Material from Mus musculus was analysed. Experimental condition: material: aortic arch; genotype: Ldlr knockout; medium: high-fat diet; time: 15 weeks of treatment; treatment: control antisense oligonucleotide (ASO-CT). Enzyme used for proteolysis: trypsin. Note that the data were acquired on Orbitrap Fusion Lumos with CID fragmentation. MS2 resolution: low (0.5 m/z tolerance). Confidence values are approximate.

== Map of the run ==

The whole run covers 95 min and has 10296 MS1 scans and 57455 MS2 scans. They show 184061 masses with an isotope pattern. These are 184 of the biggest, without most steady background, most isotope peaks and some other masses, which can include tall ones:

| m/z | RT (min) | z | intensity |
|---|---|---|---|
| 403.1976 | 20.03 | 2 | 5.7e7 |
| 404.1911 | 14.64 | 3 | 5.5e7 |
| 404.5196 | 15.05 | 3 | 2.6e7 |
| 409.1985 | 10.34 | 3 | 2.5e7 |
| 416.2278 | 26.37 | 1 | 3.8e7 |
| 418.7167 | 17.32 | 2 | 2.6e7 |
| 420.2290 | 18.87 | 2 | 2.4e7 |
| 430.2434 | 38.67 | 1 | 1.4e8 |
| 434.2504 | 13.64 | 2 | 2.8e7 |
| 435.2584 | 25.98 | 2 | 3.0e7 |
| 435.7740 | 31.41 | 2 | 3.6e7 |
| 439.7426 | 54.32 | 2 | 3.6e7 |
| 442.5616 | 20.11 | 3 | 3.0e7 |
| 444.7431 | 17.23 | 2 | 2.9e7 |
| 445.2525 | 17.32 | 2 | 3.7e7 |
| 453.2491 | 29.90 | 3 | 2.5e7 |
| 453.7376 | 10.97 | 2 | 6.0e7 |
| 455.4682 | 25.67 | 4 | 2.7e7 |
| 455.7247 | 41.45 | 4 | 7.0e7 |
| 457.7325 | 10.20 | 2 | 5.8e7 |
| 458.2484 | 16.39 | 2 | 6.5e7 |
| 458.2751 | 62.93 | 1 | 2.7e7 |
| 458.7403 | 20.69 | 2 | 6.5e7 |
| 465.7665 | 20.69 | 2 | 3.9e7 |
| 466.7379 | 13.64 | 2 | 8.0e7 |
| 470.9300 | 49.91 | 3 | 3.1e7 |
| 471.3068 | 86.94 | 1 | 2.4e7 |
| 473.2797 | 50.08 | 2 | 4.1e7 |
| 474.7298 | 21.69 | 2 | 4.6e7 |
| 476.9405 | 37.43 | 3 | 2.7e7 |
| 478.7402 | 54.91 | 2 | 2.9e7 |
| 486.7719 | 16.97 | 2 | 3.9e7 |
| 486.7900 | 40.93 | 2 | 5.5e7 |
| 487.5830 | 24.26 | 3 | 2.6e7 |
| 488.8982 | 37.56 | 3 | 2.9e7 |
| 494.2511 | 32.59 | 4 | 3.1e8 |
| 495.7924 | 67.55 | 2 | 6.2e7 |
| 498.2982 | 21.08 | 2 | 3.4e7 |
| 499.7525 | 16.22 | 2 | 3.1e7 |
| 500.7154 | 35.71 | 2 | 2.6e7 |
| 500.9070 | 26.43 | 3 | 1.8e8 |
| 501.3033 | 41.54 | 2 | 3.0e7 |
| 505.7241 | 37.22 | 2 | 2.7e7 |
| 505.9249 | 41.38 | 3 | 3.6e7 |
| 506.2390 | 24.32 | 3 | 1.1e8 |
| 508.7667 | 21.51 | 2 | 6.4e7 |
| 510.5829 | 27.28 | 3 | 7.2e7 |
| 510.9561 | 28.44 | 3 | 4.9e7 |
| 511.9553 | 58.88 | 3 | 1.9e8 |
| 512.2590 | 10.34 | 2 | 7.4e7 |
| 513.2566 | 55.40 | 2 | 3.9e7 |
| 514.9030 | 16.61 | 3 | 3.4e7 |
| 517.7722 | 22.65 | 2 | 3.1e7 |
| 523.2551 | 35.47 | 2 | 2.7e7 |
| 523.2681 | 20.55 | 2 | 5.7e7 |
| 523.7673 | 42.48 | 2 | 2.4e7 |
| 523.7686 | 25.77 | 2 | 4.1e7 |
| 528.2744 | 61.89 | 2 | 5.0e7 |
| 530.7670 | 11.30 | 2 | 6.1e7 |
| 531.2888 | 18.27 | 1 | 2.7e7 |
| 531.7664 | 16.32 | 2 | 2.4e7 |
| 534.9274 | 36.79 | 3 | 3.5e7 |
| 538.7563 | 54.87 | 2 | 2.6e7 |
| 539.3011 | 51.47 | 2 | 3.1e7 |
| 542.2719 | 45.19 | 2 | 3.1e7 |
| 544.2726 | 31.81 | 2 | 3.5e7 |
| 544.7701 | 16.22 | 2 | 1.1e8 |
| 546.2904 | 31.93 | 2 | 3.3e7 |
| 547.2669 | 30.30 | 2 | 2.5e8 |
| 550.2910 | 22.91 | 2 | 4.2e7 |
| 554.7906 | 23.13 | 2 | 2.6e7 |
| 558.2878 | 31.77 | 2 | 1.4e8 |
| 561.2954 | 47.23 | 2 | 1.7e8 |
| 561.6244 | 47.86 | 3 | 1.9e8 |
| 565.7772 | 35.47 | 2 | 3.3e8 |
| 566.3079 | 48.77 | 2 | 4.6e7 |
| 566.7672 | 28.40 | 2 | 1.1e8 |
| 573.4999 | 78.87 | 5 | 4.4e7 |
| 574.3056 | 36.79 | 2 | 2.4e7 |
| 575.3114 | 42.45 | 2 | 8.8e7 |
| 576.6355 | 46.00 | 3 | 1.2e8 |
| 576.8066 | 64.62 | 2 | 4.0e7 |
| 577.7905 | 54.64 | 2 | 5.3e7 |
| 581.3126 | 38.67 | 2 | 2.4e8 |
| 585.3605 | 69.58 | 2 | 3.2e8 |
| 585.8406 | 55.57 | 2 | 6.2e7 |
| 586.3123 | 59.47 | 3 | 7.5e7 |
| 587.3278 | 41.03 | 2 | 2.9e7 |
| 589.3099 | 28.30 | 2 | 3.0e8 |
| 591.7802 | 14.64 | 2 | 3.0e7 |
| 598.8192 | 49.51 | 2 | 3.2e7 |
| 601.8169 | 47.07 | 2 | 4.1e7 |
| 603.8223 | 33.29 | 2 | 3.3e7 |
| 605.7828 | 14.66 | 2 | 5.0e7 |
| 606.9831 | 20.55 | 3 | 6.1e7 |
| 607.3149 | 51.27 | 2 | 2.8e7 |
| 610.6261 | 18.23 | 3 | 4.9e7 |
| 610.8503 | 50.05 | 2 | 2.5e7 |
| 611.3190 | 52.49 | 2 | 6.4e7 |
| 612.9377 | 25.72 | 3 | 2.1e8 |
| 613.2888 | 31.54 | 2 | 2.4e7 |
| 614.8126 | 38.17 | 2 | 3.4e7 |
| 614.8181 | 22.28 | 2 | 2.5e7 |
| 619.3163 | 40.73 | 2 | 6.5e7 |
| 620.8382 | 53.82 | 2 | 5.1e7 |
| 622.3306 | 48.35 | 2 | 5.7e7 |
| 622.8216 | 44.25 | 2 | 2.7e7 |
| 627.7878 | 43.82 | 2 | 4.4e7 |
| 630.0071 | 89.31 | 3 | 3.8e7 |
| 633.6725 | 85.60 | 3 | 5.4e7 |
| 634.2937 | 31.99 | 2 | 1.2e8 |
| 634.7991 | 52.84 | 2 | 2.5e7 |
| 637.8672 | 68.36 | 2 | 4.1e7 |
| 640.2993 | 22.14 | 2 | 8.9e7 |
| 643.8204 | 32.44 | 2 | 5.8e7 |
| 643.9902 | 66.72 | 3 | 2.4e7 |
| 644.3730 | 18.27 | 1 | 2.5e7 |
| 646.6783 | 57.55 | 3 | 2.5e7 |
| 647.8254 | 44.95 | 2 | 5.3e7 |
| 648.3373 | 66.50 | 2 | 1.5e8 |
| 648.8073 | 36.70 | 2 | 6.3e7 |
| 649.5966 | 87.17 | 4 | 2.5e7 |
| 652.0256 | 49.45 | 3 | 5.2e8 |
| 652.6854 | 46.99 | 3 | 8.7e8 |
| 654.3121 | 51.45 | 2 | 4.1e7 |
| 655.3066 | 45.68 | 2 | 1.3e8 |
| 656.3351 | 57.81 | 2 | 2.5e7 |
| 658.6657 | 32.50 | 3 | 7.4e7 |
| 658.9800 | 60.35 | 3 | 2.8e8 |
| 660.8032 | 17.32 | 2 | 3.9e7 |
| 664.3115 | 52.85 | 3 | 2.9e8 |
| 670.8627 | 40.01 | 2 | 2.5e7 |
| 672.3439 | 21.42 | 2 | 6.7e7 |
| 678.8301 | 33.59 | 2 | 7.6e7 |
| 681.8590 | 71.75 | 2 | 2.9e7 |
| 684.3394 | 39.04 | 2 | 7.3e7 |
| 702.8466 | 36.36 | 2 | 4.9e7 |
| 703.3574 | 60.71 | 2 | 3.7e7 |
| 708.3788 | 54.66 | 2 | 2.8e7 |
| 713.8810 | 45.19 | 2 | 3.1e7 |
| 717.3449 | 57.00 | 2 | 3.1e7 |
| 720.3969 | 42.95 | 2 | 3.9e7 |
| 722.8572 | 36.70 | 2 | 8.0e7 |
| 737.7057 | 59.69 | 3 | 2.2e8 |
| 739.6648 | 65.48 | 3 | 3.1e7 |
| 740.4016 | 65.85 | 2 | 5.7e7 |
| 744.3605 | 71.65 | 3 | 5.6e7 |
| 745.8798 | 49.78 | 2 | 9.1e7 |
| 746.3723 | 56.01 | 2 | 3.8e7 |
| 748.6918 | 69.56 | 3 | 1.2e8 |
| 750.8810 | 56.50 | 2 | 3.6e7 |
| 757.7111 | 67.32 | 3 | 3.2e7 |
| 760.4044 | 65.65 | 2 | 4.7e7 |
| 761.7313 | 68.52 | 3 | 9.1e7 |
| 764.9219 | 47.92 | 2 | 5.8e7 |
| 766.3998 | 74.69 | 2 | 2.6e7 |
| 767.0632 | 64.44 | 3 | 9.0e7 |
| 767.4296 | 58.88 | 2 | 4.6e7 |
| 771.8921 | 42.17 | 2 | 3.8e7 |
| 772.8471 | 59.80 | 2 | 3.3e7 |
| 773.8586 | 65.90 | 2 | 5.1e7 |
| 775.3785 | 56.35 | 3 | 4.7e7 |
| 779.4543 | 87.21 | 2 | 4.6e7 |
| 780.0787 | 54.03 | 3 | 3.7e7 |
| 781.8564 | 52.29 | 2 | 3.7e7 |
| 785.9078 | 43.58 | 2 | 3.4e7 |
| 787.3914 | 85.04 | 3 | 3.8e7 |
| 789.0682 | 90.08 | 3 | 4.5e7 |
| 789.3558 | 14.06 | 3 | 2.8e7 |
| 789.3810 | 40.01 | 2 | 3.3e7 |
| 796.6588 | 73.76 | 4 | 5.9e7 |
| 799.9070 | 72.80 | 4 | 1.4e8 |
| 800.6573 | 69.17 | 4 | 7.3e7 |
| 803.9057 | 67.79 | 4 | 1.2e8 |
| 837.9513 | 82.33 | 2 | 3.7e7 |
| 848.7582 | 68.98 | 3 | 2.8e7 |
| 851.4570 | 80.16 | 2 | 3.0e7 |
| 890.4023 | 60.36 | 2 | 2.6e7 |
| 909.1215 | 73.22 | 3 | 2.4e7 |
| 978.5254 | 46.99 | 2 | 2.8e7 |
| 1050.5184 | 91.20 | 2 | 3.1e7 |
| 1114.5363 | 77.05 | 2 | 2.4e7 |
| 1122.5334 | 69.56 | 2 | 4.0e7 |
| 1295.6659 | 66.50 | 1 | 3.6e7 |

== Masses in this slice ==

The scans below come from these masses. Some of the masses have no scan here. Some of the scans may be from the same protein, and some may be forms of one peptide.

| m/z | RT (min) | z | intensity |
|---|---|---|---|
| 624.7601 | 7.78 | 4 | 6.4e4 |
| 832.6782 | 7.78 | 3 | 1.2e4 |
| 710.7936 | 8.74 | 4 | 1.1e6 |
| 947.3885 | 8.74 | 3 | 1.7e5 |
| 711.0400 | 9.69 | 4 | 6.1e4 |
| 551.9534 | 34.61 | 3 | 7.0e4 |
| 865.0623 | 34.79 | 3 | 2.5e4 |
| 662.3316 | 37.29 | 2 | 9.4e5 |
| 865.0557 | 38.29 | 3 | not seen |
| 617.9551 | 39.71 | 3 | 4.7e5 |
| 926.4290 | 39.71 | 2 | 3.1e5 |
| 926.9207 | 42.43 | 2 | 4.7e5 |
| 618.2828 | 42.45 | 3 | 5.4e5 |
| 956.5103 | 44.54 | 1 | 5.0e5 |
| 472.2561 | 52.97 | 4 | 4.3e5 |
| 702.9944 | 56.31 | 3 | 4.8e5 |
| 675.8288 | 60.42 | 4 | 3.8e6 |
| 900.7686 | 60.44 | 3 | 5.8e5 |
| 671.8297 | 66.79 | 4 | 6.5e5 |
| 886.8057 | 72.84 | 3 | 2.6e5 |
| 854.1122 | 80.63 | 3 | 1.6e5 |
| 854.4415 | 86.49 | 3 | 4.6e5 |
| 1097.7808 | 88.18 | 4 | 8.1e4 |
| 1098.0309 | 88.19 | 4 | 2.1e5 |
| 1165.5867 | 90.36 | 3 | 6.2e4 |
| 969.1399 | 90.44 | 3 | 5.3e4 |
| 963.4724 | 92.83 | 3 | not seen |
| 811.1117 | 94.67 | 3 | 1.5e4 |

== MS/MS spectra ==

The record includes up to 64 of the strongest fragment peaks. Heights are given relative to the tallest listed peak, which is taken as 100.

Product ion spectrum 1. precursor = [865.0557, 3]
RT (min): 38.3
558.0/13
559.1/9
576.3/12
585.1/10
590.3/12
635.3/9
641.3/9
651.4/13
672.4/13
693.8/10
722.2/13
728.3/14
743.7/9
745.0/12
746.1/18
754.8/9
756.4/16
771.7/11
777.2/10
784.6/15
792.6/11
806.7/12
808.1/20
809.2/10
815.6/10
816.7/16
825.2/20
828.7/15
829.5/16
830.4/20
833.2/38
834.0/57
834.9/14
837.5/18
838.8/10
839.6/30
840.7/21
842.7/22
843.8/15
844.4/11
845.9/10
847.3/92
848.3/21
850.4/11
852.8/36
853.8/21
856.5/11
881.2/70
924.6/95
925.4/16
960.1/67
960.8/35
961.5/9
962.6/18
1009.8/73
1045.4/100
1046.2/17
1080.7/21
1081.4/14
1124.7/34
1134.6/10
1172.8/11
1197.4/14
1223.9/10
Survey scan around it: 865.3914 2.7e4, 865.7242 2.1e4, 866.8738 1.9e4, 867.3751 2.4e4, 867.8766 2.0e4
Marked peaks: 1045.4 y21 2+, 924.6 y18 2+, 1009.8 y20 2+, 881.2 y17 2+, 960.1 y19 2+, 833.2 b9, 1080.7 y22 2+, 728.3 b8-H2O, 576.3 b6, 1223.9 b25 2+
Top candidate: C[+57.0215]GQ[+0.9840]SAAVASPGGSIDSRDAEMPATEK, more likely than not, 70% or none of these, less likely, 30%
Source protein: Filamin-A (Flna, Q8BTM8), if the peptide is right

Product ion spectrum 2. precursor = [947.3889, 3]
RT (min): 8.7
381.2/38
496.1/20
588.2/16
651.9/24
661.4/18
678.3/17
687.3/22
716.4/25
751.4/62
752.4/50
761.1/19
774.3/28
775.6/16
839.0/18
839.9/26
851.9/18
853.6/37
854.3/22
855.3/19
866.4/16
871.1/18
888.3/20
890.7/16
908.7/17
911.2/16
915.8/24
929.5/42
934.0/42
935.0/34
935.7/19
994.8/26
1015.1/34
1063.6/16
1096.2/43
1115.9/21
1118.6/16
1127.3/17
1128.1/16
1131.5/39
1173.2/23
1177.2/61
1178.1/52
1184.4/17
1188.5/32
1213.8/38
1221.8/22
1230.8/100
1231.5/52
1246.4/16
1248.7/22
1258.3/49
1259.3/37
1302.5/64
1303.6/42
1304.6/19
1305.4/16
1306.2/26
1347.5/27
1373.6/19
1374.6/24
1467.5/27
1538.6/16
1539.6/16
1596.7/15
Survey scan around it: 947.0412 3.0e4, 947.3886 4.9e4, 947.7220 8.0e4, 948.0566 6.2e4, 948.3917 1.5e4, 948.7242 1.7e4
Marked peaks: 1230.8 b29 2+, 1302.5 y13, 751.4 y16 2+, 1303.6 y13 isotope, 1131.5 y10, 381.2 y3, 1188.5 y11, 774.3 y6, 1347.5 b31 2+, 1467.5 b18, 994.8 y24 2+, 716.4 b7, 651.9 y13 2+, 1173.2 b28 2+, 1248.7 y29 2+, 687.3 y14 2+, 1115.9 b27 2+, 888.3 y7, 496.1 y4, 1373.6 y14, 661.4 b16-H2O 2+, 851.9 y19 2+, 1184.4 y27 2+, 1127.3 y26 2+, 1539.6 b19 isotope, 1538.6 b19, 588.2 b6
Top candidate: TENAGDQHGGGGGGGSGAAGGGGGENYDDPHK, almost certain, 99%
Source protein: Heterogeneous nuclear ribonucleoprotein L (Hnrnpl, Q8R081)

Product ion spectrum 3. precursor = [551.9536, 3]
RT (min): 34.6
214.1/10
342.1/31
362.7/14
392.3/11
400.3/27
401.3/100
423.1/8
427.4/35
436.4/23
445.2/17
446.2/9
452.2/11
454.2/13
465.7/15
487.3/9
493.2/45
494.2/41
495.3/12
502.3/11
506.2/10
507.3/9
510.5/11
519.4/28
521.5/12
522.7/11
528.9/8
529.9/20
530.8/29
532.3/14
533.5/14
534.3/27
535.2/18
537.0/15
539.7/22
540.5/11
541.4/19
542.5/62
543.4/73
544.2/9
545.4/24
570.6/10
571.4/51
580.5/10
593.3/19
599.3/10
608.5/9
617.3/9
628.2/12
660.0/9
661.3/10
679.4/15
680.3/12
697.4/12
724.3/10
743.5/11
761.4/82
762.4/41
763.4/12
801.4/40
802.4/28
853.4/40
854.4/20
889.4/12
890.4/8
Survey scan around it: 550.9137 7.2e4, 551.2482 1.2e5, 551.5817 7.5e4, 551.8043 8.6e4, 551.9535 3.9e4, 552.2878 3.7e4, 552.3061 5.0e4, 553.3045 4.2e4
Marked peaks: 401.3 y8 2+, 853.4 b9, 801.4 y8, 427.4 b9 2+, 519.4 b11 2+, 400.3 b4, 854.4 b9 isotope, 593.3 b7-H2O, 445.2 y4, 465.7 y9 2+, 362.7 b8 2+, 628.2 y13 2+, 697.4 b15 2+, 599.3 y12 2+ or y6-H2O, 724.3 b8, 617.3 y6
Top candidate: VTAQGPGLEPSGN[+0.9840]IANK, about even, 55% or VTAQGPGLEPSGNIAN[+0.9840]K, less likely, 30% or none of these, less likely, 15%
Source protein: Filamin-A (Flna, Q8BTM8)

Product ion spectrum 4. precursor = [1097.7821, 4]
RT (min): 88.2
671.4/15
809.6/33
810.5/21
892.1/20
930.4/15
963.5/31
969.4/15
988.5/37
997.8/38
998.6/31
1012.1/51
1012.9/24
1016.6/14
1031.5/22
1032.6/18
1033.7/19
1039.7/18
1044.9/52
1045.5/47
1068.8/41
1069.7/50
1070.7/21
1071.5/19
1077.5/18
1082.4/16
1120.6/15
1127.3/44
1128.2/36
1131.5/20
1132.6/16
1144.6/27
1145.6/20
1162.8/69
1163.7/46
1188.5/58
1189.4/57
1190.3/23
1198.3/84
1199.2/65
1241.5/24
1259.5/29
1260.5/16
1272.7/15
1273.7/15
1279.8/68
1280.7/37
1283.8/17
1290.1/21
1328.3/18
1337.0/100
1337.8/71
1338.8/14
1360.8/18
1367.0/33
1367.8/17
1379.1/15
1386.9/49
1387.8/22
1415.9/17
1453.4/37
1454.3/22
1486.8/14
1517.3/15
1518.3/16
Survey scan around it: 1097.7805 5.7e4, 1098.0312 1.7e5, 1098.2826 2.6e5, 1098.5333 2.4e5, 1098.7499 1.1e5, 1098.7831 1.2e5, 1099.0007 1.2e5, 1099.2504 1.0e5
Marked peaks: 1337.0 y24 2+, 1198.3 y22 2+, 1162.8 y21 2+, 1279.8 y23 2+, 1069.7 y19 2+, 1127.3 y20 2+, 1068.8 b20 2+, 1144.6 y10 or b10, 1241.5 y11, 1031.5 b9, 1032.6 b9 isotope, 1039.7 y28 3+, 1082.4 y30 3+, 671.4 b6-NH3, 1272.7 b12
Top candidate: QALVEFEDVLGAC[+57.0215]NAVNYAADNQIYIAGHPAFVNYSTSQK, highly likely, 90%
Source protein: Heterogeneous nuclear ribonucleoprotein L (Hnrnpl, Q8R081)

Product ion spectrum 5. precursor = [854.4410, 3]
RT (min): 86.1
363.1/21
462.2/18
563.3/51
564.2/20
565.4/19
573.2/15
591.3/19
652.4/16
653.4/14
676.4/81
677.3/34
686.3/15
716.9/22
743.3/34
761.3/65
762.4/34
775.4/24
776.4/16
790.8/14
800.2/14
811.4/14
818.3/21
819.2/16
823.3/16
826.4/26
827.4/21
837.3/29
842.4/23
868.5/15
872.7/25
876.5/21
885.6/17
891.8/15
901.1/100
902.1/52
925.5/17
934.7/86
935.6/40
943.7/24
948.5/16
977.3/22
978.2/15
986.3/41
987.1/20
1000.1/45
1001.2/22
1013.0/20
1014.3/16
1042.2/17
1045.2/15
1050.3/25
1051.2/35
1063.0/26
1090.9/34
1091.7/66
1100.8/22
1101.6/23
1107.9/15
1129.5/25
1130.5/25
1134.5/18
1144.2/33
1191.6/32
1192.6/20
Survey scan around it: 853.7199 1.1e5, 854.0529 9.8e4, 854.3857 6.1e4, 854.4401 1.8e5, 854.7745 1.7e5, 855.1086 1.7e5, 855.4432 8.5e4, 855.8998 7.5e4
Marked peaks: nothing assigned
Top candidate: unknown

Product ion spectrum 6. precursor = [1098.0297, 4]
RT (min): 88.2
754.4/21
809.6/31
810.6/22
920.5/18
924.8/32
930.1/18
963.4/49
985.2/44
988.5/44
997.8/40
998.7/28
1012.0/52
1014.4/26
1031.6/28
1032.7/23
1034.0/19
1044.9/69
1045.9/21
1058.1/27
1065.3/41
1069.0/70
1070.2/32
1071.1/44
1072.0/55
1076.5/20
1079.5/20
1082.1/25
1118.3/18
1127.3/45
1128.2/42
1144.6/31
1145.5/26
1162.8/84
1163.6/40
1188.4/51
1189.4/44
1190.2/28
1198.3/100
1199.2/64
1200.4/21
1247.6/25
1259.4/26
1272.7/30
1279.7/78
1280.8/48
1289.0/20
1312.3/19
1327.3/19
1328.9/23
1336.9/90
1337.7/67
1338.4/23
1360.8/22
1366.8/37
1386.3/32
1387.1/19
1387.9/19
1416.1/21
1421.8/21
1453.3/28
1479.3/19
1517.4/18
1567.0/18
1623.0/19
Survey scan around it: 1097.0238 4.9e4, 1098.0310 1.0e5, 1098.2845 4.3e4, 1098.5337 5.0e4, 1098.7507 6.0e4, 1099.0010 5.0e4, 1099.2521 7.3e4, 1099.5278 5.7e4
Marked peaks: 1198.3 y22 2+, 1336.9 y24 2+, 1162.8 y21 2+, 1279.7 y23 2+, 1127.3 y20 2+, 924.8 y25 3+, 1386.3 y25 2+, 1144.6 y10 or b10, 1272.7 b12, 1031.6 b9, 1014.4 b9-NH3, 1032.7 b9 isotope, 1360.8 y12-H2O, 1421.8 y26 2+, 1623.0 y30 2+ or b30 2+
Top candidate: QALVEFEDVLGAC[+57.0215]NAVNYAADNQIYIAGHPAFVNYSTSQK via the M+1 peak, less likely, 25% or QALVEFEDVLGAC[+57.0215]NAVNYAADNQIYIAGHPAFVN[+0.9840]YSTSQK, less likely, 15% or QALVEFEDVLGAC[+57.0215]NAVNYAADNQIYIAGHPAFVNYSTSQ[+0.9840]K, less likely, 10% or QALVEFEDVLGAC[+57.0215]NAVNYAADN[+0.9840]QIYIAGHPAFVNYSTSQK, less likely, 10% or none of these, about even, 40%
Source protein: Heterogeneous nuclear ribonucleoprotein L (Hnrnpl, Q8R081), if the peptide is right

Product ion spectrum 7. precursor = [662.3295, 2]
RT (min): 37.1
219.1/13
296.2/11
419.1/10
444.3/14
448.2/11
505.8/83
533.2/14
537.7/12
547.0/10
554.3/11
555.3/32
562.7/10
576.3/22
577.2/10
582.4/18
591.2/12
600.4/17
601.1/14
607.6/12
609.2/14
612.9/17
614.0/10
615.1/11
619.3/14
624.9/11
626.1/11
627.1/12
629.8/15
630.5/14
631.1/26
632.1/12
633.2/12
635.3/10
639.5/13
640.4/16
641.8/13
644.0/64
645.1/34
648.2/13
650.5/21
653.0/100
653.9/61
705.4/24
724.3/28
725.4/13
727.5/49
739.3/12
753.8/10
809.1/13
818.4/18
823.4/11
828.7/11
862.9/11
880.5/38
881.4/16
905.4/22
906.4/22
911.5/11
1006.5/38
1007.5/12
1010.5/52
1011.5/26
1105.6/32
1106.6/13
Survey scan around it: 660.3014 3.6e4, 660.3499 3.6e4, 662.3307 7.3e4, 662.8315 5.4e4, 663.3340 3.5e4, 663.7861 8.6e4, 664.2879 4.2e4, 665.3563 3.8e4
Marked peaks: 653.0 p-H2O 2+, 1006.5 y9, 1105.6 y10, 705.4 y6, 576.3 y5, 905.4 y8, 818.4 y7, 619.3 b6, 1106.6 y10 isotope, 219.1 b2, 1007.5 y9 isotope, 577.2 y5 isotope, 419.1 b4
Top candidate: AM[+15.9949]VTSLEDSLNK, almost certain, 99%
Source protein: Nucleoprotein TPR (Tpr, F6ZDS4)

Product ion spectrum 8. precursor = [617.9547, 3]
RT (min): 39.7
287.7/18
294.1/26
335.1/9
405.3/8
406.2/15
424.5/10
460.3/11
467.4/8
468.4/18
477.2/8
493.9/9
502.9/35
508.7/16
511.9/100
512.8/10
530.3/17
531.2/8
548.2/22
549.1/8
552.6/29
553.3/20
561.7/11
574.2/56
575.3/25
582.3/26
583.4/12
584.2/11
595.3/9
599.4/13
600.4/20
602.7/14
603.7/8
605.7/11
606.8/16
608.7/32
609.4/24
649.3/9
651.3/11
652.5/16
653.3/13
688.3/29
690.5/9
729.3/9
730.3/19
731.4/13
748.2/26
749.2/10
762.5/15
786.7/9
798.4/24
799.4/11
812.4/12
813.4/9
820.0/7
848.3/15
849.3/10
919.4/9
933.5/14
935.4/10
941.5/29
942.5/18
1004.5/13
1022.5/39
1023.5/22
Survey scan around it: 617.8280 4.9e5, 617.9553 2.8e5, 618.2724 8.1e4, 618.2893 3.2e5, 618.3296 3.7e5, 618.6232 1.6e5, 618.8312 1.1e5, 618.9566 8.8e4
Marked peaks: 574.2 y5, 502.9 b10 2+, 688.3 y6, 748.2 b7, 575.3 y5 isotope, 548.2 b5, 730.3 b7-H2O, 530.3 b5-H2O, 406.2 y3, 848.3 y7, 933.5 b9, 1004.5 b10, 749.2 b7 isotope, 849.3 y7 isotope, 335.1 y2, 919.4 y8, 649.3 b6, 477.2 y4, 467.4 b9 2+, 549.1 b5 isotope
Top candidate: SPYTVTVGQAC[+57.0215]NPAAC[+57.0215]R, almost certain, 99%
Source protein: Filamin-A (Flna, Q8BTM8)

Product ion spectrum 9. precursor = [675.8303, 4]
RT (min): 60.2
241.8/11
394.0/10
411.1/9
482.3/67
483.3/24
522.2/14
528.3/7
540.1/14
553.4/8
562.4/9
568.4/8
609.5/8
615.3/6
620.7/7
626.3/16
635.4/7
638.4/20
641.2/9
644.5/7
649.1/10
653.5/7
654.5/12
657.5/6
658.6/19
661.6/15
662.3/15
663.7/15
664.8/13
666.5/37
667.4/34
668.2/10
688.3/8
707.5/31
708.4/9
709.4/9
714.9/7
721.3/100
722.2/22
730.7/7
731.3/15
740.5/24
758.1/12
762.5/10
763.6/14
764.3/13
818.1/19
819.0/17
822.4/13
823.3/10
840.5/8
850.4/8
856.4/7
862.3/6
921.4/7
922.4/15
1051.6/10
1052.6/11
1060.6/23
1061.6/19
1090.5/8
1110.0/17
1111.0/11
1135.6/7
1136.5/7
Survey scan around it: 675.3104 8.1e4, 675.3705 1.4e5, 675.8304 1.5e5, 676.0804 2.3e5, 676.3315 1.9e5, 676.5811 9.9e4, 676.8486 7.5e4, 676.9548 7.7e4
Marked peaks: 721.3 y20 3+, 482.3 y4, 707.5 b19 3+, 740.5 b20 3+, 483.3 y4 isotope, 1060.6 b19 2+, 638.4 y6, 1110.0 b20 2+, 522.2 b4-H2O, 540.1 b4, 654.5 b11 2+, 241.8 y4 2+, 1051.6 b19-H2O 2+, 411.1 b3, 1136.5 y21-H2O 2+, 856.4 y8
Top candidate: C[+57.0215]SYQ[+0.9840]PTM[+15.9949]EGVHTVHVTFAGVPIPR, more likely than not, 75% or C[+57.0215]SYQ[+0.9840]P[+15.9949]TMEGVHTVHVTFAGVPIPR, less likely, 5% or none of these, less likely, 20%
Source protein: Filamin-A (Flna, Q8BTM8), if the peptide is right

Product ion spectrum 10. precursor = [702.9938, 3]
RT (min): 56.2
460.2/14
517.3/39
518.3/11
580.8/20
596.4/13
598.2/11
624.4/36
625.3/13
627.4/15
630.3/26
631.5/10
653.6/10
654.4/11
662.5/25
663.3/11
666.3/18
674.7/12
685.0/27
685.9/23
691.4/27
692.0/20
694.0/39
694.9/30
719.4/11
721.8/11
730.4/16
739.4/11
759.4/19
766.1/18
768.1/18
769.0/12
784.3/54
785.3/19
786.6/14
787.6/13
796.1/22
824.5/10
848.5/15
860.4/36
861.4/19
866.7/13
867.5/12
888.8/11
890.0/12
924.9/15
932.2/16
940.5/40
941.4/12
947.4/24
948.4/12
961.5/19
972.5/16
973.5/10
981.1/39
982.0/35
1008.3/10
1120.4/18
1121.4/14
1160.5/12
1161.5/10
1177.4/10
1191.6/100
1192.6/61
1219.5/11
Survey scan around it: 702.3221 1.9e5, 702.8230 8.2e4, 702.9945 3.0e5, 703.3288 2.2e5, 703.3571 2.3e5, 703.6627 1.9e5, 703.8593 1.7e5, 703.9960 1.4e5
Marked peaks: nothing assigned
Top candidate: unknown

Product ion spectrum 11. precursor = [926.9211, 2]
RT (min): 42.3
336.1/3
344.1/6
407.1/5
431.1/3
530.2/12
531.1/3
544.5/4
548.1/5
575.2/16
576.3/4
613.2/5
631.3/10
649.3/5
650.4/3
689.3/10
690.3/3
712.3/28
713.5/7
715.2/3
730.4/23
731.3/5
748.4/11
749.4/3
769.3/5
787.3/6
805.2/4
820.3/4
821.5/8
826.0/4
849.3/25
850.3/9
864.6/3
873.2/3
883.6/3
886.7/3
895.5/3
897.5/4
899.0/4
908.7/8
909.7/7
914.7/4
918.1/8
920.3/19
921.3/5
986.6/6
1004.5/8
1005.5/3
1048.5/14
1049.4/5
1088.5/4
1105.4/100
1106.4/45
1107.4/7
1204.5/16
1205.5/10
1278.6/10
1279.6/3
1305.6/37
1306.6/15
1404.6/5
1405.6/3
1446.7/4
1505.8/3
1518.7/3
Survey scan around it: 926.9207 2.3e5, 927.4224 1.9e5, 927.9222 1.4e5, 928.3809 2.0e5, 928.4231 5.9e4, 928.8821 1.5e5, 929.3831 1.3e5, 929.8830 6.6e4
Relative to scan 8, the neutral mass is about 0.99 Da heavier. Recurring here: that scan's b6, b7 and b10.
Marked peaks: 1105.4 y10, 1106.4 y10 isotope, 1305.6 y12, 849.3 y7, 730.4 b7-H2O, 920.3 y8, 1204.5 y11, 1306.6 y12 isotope, 1048.5 y9, 530.2 b5-H2O, 748.4 b7, 689.3 y6, 1205.5 y11 isotope, 631.3 b6-H2O, 850.3 y7 isotope, 1004.5 b10, 918.1 p-H2O 2+, 986.6 b10-H2O, 787.3 b8-H2O, 921.3 y8 isotope, 1404.6 y13, 649.3 b6, 1049.4 y9 isotope, 1088.5 y10-NH3, 883.6 y16 2+, 1505.8 y14, 531.1 b5-H2O isotope, 1005.5 b10 isotope, 749.4 b7 isotope, 1279.6 b12, 1518.7 b15, 1405.6 y13 isotope, 690.3 y6 isotope
Top candidate: SPYTVTVGQAC[+57.0215]N[+0.9840]PAAC[+57.0215]R, about even, 50% or none of these, about even, 50%
Source protein: Filamin-A (Flna, Q8BTM8), if the peptide is right

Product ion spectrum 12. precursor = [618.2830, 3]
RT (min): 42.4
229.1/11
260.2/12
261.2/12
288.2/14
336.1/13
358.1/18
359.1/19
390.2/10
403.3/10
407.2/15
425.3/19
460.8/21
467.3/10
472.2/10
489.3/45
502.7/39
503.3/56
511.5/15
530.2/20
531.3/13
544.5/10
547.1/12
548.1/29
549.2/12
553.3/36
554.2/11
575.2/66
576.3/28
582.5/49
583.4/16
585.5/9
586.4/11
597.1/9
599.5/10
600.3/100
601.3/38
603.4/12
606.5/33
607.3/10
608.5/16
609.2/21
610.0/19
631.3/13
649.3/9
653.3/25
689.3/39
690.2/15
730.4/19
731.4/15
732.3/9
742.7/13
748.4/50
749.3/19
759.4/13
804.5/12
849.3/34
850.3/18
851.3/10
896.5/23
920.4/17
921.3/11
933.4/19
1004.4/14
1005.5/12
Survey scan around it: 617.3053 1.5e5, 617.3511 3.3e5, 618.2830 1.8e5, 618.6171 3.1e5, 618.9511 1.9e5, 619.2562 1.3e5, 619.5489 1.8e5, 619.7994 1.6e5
Against scan 8, the neutral mass is about 0.98 Da heavier. The peaks in common include scan 8's b6, b7, b9, b9 2+, b10 and b10 2+.
Marked peaks: 575.2 y5, 748.4 b7, 582.5 b11 2+, 502.7 b10 2+, 689.3 y6, 553.3 y10 2+, 849.3 y7, 576.3 y5 isotope, 653.3 y12 2+, 460.8 y8 2+, 749.3 b7 isotope, 730.4 b7-H2O, 425.3 y7 2+, 933.4 b9, 850.3 y7 isotope, 920.4 y8, 690.2 y6 isotope, 407.2 y3, 288.2 y5 2+, 1004.4 b10, 631.3 b6-H2O, 759.4 b15 2+, 336.1 y2, 921.3 y8 isotope, 467.3 b9 2+, 390.2 y3-NH3, 403.3 b8 2+, 649.3 b6
Top candidate: SPYTVTVGQAC[+57.0215]NPAAC[+57.0215]R[+0.9840], highly likely, 85% or none of these, less likely, 15%
Source protein: Filamin-A (Flna, Q8BTM8)

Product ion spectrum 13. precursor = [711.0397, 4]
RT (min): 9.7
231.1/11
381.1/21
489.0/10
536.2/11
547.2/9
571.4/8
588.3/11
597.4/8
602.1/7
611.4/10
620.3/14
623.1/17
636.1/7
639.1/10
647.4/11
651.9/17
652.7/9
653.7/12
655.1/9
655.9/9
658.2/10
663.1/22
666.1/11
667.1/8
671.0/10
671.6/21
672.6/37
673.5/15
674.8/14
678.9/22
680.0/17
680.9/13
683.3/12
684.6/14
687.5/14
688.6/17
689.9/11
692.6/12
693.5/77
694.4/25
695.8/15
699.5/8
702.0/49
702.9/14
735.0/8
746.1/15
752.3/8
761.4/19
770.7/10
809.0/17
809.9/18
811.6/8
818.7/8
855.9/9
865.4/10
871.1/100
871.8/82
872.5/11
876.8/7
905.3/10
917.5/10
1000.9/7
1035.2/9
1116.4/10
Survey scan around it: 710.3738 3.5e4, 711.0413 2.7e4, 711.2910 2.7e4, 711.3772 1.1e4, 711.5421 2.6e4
Marked peaks: 871.1 y30 3+, 381.1 y3, 761.4 b19-H2O 2+, 651.9 y13 2+, 687.5 y14 2+, 231.1 b2, 588.3 b6, 611.4 y5, 1116.4 b27 2+, 671.0 b16 2+, 770.7 b19 2+, 855.9 b22 2+, 752.3 y26 3+, 735.0 b18 2+, 699.5 b17 2+
Top candidate: TENAGDQ[+0.9840]HGGGGGGGSGAAGGGGGENYDDPHK, about even, 40% or TEN[+0.9840]AGDQHGGGGGGGSGAAGGGGGENYDDPHK, less likely, 35% or none of these, less likely, 25%
Source protein: Heterogeneous nuclear ribonucleoprotein L (Hnrnpl, Q8R081), if the peptide is right

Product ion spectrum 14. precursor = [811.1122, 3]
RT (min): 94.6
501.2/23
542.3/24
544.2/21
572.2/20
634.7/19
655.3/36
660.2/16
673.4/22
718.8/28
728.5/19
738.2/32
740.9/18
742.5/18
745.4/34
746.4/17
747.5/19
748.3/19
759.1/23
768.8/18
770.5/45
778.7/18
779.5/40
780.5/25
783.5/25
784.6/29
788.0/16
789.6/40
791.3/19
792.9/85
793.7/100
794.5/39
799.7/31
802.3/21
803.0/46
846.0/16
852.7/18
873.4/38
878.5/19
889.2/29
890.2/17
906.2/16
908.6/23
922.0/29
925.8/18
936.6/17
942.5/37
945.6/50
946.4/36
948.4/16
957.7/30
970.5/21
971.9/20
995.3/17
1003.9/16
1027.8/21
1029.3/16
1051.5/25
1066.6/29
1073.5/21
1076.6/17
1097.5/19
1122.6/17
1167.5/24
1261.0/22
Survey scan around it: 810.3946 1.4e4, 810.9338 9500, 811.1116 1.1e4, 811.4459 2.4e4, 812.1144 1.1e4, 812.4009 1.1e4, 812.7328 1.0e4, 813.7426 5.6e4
Marked peaks: 945.6 y18 2+, 803.0 y15 2+, 873.4 y9, 655.3 b6, 889.2 y17 2+, 1051.5 y20 2+, 1167.5 y11, 542.3 b5, 501.2 y5, 673.4 y7, 802.3 y8, 572.2 y6, 995.3 y19 2+
Top candidate: LDTLVLTANPLIFM[+15.9949]AETALSGPK, almost certain, 99%
Source protein: CD180 antigen (Cd180, Q62192)

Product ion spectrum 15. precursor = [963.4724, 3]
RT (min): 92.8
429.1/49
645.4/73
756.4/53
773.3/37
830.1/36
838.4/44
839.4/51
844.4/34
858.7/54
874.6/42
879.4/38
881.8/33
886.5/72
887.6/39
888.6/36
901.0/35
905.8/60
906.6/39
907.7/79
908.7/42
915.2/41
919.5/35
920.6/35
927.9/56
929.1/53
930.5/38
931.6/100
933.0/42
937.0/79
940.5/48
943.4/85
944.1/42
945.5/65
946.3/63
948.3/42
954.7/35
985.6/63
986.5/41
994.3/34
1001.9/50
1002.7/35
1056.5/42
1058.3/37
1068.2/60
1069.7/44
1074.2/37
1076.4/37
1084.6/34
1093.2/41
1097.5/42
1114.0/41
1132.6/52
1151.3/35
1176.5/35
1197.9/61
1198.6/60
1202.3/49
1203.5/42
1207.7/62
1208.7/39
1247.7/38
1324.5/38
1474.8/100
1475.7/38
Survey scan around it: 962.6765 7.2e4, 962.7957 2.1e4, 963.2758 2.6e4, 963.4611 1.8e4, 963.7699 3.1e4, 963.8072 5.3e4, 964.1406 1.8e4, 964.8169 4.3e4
Marked peaks: 645.4 y6, 886.5 y8, 985.6 y9, 1001.9 b19 2+, 838.4 b16 2+, 986.5 y9 isotope, 887.6 y8 isotope, 879.4 y17 2+, 773.3 y7, 994.3 y20 2+, 1084.6 y10
Top candidate: TTYFEIFTAGAGMGEVEVVIQDPTGQK, highly likely, 90%
Source protein: Filamin-A (Flna, Q8BTM8)

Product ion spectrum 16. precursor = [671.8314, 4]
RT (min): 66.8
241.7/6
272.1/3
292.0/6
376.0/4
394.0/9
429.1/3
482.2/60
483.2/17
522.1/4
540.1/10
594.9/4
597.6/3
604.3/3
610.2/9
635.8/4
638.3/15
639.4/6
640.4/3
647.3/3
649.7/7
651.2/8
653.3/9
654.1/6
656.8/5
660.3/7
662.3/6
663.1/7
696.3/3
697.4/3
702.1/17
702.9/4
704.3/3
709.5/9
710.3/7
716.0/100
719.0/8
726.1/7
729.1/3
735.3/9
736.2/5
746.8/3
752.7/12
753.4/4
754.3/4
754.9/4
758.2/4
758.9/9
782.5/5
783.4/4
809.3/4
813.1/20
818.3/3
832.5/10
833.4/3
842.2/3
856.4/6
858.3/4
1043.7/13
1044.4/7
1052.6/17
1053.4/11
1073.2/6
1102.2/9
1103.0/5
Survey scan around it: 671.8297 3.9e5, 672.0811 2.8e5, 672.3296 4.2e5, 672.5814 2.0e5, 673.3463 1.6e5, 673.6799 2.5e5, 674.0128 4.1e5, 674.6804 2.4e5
Marked peaks: 716.0 y20 3+, 482.2 y4, 813.1 y22 3+, 1052.6 b19 2+, 483.2 y4 isotope, 702.1 b19 3+, 638.3 y6, 1043.7 b19-H2O 2+, 540.1 b4, 735.3 b20 3+, 610.2 b16 3+, 709.5 y7, 758.9 y21 3+, 1102.2 b20 2+, 856.4 y8, 1073.2 y20 2+, 639.4 y6 isotope, 522.1 b4-H2O, 272.1 y2
Top candidate: C[+57.0215]SYQ[+0.9840]PTMEGVHTVHVTFAGVPIPR, highly likely, 85% or none of these, less likely, 15%
Source protein: Filamin-A (Flna, Q8BTM8)

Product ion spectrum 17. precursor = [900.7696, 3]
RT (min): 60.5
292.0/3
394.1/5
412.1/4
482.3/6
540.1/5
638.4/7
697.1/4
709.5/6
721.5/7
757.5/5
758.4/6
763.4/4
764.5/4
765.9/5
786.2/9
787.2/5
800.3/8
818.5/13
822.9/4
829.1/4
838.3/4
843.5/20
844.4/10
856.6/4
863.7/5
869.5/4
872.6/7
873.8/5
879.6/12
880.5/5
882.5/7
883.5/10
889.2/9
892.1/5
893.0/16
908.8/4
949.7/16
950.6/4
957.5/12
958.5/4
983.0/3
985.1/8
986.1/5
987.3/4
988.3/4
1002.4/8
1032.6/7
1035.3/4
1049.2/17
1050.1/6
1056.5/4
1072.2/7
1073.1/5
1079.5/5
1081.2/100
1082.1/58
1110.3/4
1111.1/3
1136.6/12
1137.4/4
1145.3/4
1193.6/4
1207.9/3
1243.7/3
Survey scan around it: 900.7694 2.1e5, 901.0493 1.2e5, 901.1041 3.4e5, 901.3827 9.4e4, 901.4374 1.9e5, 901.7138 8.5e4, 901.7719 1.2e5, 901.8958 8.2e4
Compared with scan 16, this peptide measures about 15.99 Da heavier. Recurring here: that scan's b4, y4, y6, y7 and y8. Moved by the same mass, divided by the ion's charge: that scan's y20 2+ to 1081.2, y22 3+ to 818.5.
Marked peaks: 1081.2 y20 2+, 818.5 y22 3+, 1136.6 y21-H2O 2+, 957.5 y9, 638.4 y6, 872.6 b15 2+, 482.3 y4, 709.5 y7, 540.1 b4, 765.9 y14 2+, 822.9 b14 2+, 958.5 y9 isotope, 856.6 y8, 1193.6 y11, 1056.5 y10
Top candidate: C[+57.0215]SYQ[+0.9840]PTM[+15.9949]EGVHTVHVTFAGVPIPR, more likely than not, 75% or none of these, less likely, 25%
Source protein: Filamin-A (Flna, Q8BTM8), if the peptide is right

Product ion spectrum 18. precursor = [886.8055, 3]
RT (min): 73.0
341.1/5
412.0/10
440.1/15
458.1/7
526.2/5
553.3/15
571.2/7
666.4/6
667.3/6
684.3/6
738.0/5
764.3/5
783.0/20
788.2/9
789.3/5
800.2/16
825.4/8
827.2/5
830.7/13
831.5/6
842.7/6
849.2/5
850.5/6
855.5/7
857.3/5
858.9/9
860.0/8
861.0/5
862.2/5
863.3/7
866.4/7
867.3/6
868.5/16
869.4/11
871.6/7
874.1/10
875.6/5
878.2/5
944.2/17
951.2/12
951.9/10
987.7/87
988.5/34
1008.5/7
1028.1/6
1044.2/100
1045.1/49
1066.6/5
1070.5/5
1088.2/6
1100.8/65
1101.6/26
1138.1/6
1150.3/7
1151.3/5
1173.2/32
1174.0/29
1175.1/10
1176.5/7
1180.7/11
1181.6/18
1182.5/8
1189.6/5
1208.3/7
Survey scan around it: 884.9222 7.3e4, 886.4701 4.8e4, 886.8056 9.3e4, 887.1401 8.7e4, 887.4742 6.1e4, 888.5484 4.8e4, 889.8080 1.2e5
Marked peaks: 1044.2 y20 2+, 987.7 y19 2+, 1100.8 y21 2+, 944.2 y18 2+, 553.3 b5-H2O, 440.1 b4-H2O, 830.7 y16 2+, 571.2 b5, 866.4 b8-H2O, 458.1 b4, 1150.3 y22 2+, 666.4 b6-H2O, 684.3 b6, 341.1 b3-H2O, 1070.5 y10-H2O, 1189.6 y11, 738.0 y14 2+
Top candidate: ENDVIISINGQSVVTANDVSDVIKK via the M+1 peak, highly likely, 90%
Source protein: Serine protease HTRA1 (Htra1, Q9R118)

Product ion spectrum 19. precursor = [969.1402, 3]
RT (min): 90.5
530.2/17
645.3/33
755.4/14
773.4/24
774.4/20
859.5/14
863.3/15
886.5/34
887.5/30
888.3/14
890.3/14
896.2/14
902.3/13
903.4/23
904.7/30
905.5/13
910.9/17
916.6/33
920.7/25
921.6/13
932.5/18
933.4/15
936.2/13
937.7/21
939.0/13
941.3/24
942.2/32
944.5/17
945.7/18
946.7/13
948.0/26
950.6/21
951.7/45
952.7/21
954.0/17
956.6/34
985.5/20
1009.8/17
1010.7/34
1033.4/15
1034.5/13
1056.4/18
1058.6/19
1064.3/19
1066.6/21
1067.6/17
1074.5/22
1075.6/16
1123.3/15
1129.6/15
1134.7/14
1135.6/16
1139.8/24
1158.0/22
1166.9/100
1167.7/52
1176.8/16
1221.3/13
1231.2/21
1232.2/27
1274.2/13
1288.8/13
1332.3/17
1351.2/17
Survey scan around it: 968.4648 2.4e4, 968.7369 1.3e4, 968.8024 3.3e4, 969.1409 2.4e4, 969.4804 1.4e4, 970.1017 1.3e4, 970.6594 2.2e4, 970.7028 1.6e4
Marked peaks: 951.7 y19 2+, 886.5 y8, 645.3 y6, 773.4 y7, 1074.5 b9, 985.5 y9, 1056.4 b9-H2O, 530.2 y5, 910.9 b17 2+, 755.4 b6, 902.3 b7
Top candidate: TTYFEIFTAGAGM[+15.9949]GEVEVVIQDPTGQK via the M+1 peak, highly likely, 90%
Source protein: Filamin-A (Flna, Q8BTM8)

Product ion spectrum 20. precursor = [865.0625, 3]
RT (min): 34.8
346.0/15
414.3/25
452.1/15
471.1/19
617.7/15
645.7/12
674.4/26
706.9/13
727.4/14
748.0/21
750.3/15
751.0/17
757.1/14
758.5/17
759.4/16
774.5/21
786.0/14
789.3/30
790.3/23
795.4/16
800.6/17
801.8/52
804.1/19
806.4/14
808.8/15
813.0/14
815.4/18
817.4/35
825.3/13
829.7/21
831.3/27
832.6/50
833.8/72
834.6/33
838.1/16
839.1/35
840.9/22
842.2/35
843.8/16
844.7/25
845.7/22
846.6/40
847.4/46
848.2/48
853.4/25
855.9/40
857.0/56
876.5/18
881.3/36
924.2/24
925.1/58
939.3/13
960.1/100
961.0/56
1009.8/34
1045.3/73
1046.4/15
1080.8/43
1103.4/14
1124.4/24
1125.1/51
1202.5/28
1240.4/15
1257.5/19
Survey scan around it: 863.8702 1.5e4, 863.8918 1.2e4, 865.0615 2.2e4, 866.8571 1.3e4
Marked peaks: 960.1 y19 2+, 1045.3 y21 2+, 801.8 b17 2+, 832.6 y16 2+, 1080.8 y22 2+, 881.3 y17 2+, 1009.8 y20 2+, 674.4 b7, 1124.4 y23 2+, 804.1 y15 2+, 815.4 b9-NH3, 876.5 y8, 346.0 b3, 727.4 b8-H2O
Top candidate: C[+57.0215]GQSAAVASPGGSIDSRDAEMPATEK via the M+1 peak, highly likely, 90%
Source protein: Filamin-A (Flna, Q8BTM8)

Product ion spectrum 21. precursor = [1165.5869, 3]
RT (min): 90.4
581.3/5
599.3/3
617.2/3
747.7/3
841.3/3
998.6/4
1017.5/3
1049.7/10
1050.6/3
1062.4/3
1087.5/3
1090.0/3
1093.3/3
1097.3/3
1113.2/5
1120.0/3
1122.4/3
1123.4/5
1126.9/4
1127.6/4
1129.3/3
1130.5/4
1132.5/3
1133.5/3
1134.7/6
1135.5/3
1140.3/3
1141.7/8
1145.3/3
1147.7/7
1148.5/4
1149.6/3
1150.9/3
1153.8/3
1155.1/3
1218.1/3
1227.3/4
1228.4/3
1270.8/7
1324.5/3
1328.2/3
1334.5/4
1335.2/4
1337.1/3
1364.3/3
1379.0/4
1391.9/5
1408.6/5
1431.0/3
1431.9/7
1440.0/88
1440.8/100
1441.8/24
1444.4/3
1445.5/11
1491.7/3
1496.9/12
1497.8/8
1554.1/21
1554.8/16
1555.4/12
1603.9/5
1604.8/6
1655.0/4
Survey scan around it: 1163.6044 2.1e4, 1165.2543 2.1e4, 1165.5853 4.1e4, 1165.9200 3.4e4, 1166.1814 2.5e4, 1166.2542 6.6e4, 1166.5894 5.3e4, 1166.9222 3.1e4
Marked peaks: 1440.0 y24 2+, 1554.1 y26 2+, 1555.4 y13, 1049.7 y17 2+, 1123.4 y10, 1334.5 y22 2+, 599.3 b6-H2O, 1328.2 b23 2+, 617.2 b6
Top candidate: TSTVDLPIESQLLWQLDREM[+15.9949]LGLYTENEGK, highly likely, 90%
Source protein: Heat shock 70 kDa protein 4 (Hspa4, Q571M2)

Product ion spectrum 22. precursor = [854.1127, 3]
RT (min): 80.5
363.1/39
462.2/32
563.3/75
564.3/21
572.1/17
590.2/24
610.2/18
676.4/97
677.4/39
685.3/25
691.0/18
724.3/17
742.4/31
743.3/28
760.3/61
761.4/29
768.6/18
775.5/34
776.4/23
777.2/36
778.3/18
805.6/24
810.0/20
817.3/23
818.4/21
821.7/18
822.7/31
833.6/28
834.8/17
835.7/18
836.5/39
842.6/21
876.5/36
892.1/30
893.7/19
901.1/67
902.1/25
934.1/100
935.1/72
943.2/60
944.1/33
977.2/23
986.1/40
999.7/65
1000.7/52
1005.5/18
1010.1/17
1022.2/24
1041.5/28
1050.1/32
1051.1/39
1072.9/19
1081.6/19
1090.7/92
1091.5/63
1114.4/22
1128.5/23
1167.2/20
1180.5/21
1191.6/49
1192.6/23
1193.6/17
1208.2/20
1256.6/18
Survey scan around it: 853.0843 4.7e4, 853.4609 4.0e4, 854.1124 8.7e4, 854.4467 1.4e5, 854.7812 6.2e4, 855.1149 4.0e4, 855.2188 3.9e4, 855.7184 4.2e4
Marked peaks: 934.1 b19-H2O 2+, 676.4 y6, 1090.7 b22-H2O 2+, 563.3 y5, 901.1 y17 2+, 999.7 b20 2+, 760.3 b8, 943.2 b19 2+, 1191.6 y11, 986.1 y19 2+, 677.4 y6 isotope, 363.1 y3, 876.5 y8, 775.5 y7, 1050.1 b21 2+ or y21 2+, 462.2 b4 or y4, 892.1 y17-H2O 2+, 761.4 b8 isotope, 685.3 b14 2+, 590.2 b6, 1128.5 b12, 1192.6 y11 isotope, 977.2 y19-H2O 2+, 817.3 b9, 564.3 y5 isotope, 893.7 b18 2+, 1256.6 b13, 1005.5 y9
Top candidate: C[+57.0215]TVTGAGIGPTIQIGEETVITVDTK, almost certain, 99%
Source protein: a variant or close relative of Filamin-A (Flna, Q8BTM8)

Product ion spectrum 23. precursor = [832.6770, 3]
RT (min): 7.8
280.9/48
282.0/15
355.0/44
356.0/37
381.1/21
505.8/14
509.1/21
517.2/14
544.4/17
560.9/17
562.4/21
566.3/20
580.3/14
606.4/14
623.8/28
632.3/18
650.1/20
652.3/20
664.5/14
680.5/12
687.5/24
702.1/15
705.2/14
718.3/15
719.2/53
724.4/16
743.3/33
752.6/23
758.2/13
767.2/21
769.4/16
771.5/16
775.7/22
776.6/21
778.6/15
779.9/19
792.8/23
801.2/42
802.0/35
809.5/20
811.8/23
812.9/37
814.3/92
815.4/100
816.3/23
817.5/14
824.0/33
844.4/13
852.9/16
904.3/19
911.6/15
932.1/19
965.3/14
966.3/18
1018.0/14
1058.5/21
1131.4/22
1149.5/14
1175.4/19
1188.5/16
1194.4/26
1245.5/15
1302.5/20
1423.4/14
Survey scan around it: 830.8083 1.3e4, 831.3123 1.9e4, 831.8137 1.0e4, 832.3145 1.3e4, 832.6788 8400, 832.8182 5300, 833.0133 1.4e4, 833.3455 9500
Against scan 2, the neutral mass is about 344.14 Da lighter. Shared peaks include scan 2's y3, y10, y11, y13 and y14 2+. Shifted by that mass, divided by the ion's charge: that scan's b19 to 1194.4 (b16 here), b29 2+ to 1058.5 (b26 2+ here).
Marked peaks: 814.3 y18-H2O 2+, 719.2 b9-H2O, 355.0 b4-NH3, 1194.4 b16, 687.5 y14 2+, 1131.4 y10, 562.4 b15 2+, 381.1 y3, 1058.5 b26 2+, 509.1 b5, 1302.5 y13, 566.3 b6 or y10 2+, 1175.4 b28 2+ or y27-H2O 2+, 966.3 y23 2+, 1188.5 y11, 852.9 b23-H2O 2+, 1245.5 y12
Top candidate: AGDQHGGGGGGGSGAAGGGGGENYDDPHK, highly likely, 90%
Source protein: Heterogeneous nuclear ribonucleoprotein L (Hnrnpl, Q8R081)

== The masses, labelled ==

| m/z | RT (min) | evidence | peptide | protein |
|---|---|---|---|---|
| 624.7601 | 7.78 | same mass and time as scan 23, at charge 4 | AGDQHGGGGGGGSGAAGGGGGENYDDPHK | Hnrnpl |
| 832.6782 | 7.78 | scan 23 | AGDQHGGGGGGGSGAAGGGGGENYDDPHK | Hnrnpl |
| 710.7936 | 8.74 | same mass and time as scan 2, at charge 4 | TENAGDQHGGGGGGGSGAAGGGGGENYDDPHK | Hnrnpl |
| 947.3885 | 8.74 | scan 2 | TENAGDQHGGGGGGGSGAAGGGGGENYDDPHK | Hnrnpl |
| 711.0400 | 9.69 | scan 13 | TENAGDQ[+0.9840]HGGGGGGGSGAAGGGGGENYDDPHK (only a guess) | Hnrnpl, if the peptide is right |
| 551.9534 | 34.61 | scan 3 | VTAQGPGLEPSGN[+0.9840]IANK (site uncertain) | Flna |
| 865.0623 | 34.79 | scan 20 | C[+57.0215]GQSAAVASPGGSIDSRDAEMPATEK via the M+1 peak | Flna |
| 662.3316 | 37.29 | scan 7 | AM[+15.9949]VTSLEDSLNK | Tpr |
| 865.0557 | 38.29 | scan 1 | C[+57.0215]GQ[+0.9840]SAAVASPGGSIDSRDAEMPATEK (uncertain) | Flna, if the peptide is right |
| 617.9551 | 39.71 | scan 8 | SPYTVTVGQAC[+57.0215]NPAAC[+57.0215]R | Flna |
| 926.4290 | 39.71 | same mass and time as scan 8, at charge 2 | SPYTVTVGQAC[+57.0215]NPAAC[+57.0215]R | Flna |
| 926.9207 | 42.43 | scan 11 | SPYTVTVGQAC[+57.0215]N[+0.9840]PAAC[+57.0215]R (uncertain) | Flna, if the peptide is right |
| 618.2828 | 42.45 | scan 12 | SPYTVTVGQAC[+57.0215]NPAAC[+57.0215]R[+0.9840] | Flna |
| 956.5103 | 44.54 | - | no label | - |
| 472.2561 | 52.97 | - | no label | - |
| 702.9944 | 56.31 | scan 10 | no label | - |
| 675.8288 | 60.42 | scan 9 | C[+57.0215]SYQ[+0.9840]PTM[+15.9949]EGVHTVHVTFAGVPIPR (uncertain) | Flna, if the peptide is right |
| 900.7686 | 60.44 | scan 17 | C[+57.0215]SYQ[+0.9840]PTM[+15.9949]EGVHTVHVTFAGVPIPR (uncertain) | Flna, if the peptide is right |
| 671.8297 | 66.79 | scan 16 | C[+57.0215]SYQ[+0.9840]PTMEGVHTVHVTFAGVPIPR | Flna |
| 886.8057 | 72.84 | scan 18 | ENDVIISINGQSVVTANDVSDVIKK via the M+1 peak | Htra1 |
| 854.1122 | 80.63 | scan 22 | C[+57.0215]TVTGAGIGPTIQIGEETVITVDTK | a variant or close relative of Flna |
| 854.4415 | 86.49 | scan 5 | no label | - |
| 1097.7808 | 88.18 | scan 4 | QALVEFEDVLGAC[+57.0215]NAVNYAADNQIYIAGHPAFVNYSTSQK | Hnrnpl |
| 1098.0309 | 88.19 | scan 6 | QALVEFEDVLGAC[+57.0215]NAVNYAADNQIYIAGHPAFVNYSTSQK via the M+1 peak (only a guess) | Hnrnpl, if the peptide is right |
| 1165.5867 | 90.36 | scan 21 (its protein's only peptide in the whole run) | TSTVDLPIESQLLWQLDREM[+15.9949]LGLYTENEGK | Hspa4 (rests on one peptide) |
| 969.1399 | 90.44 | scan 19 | TTYFEIFTAGAGM[+15.9949]GEVEVVIQDPTGQK via the M+1 peak | Flna |
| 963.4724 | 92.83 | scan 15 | TTYFEIFTAGAGMGEVEVVIQDPTGQK | Flna |
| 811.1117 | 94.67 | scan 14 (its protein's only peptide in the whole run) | LDTLVLTANPLIFM[+15.9949]AETALSGPK | Cd180 (rests on one peptide) |

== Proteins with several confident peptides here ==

- Scans 2, 4 and 23: 3 peptides of Heterogeneous nuclear ribonucleoprotein L (Hnrnpl, Q8R081). These scans cover residues 63-94 and 136-175 of its 586 residues. Scans 6 and 13 may belong here too.
- Scans 3, 8, 12, 15, 16, 19, 20 and 22: 6 peptides of Filamin-A (Flna, Q8BTM8) or of its close relatives. Scans 1, 9, 11 and 17 may belong here too.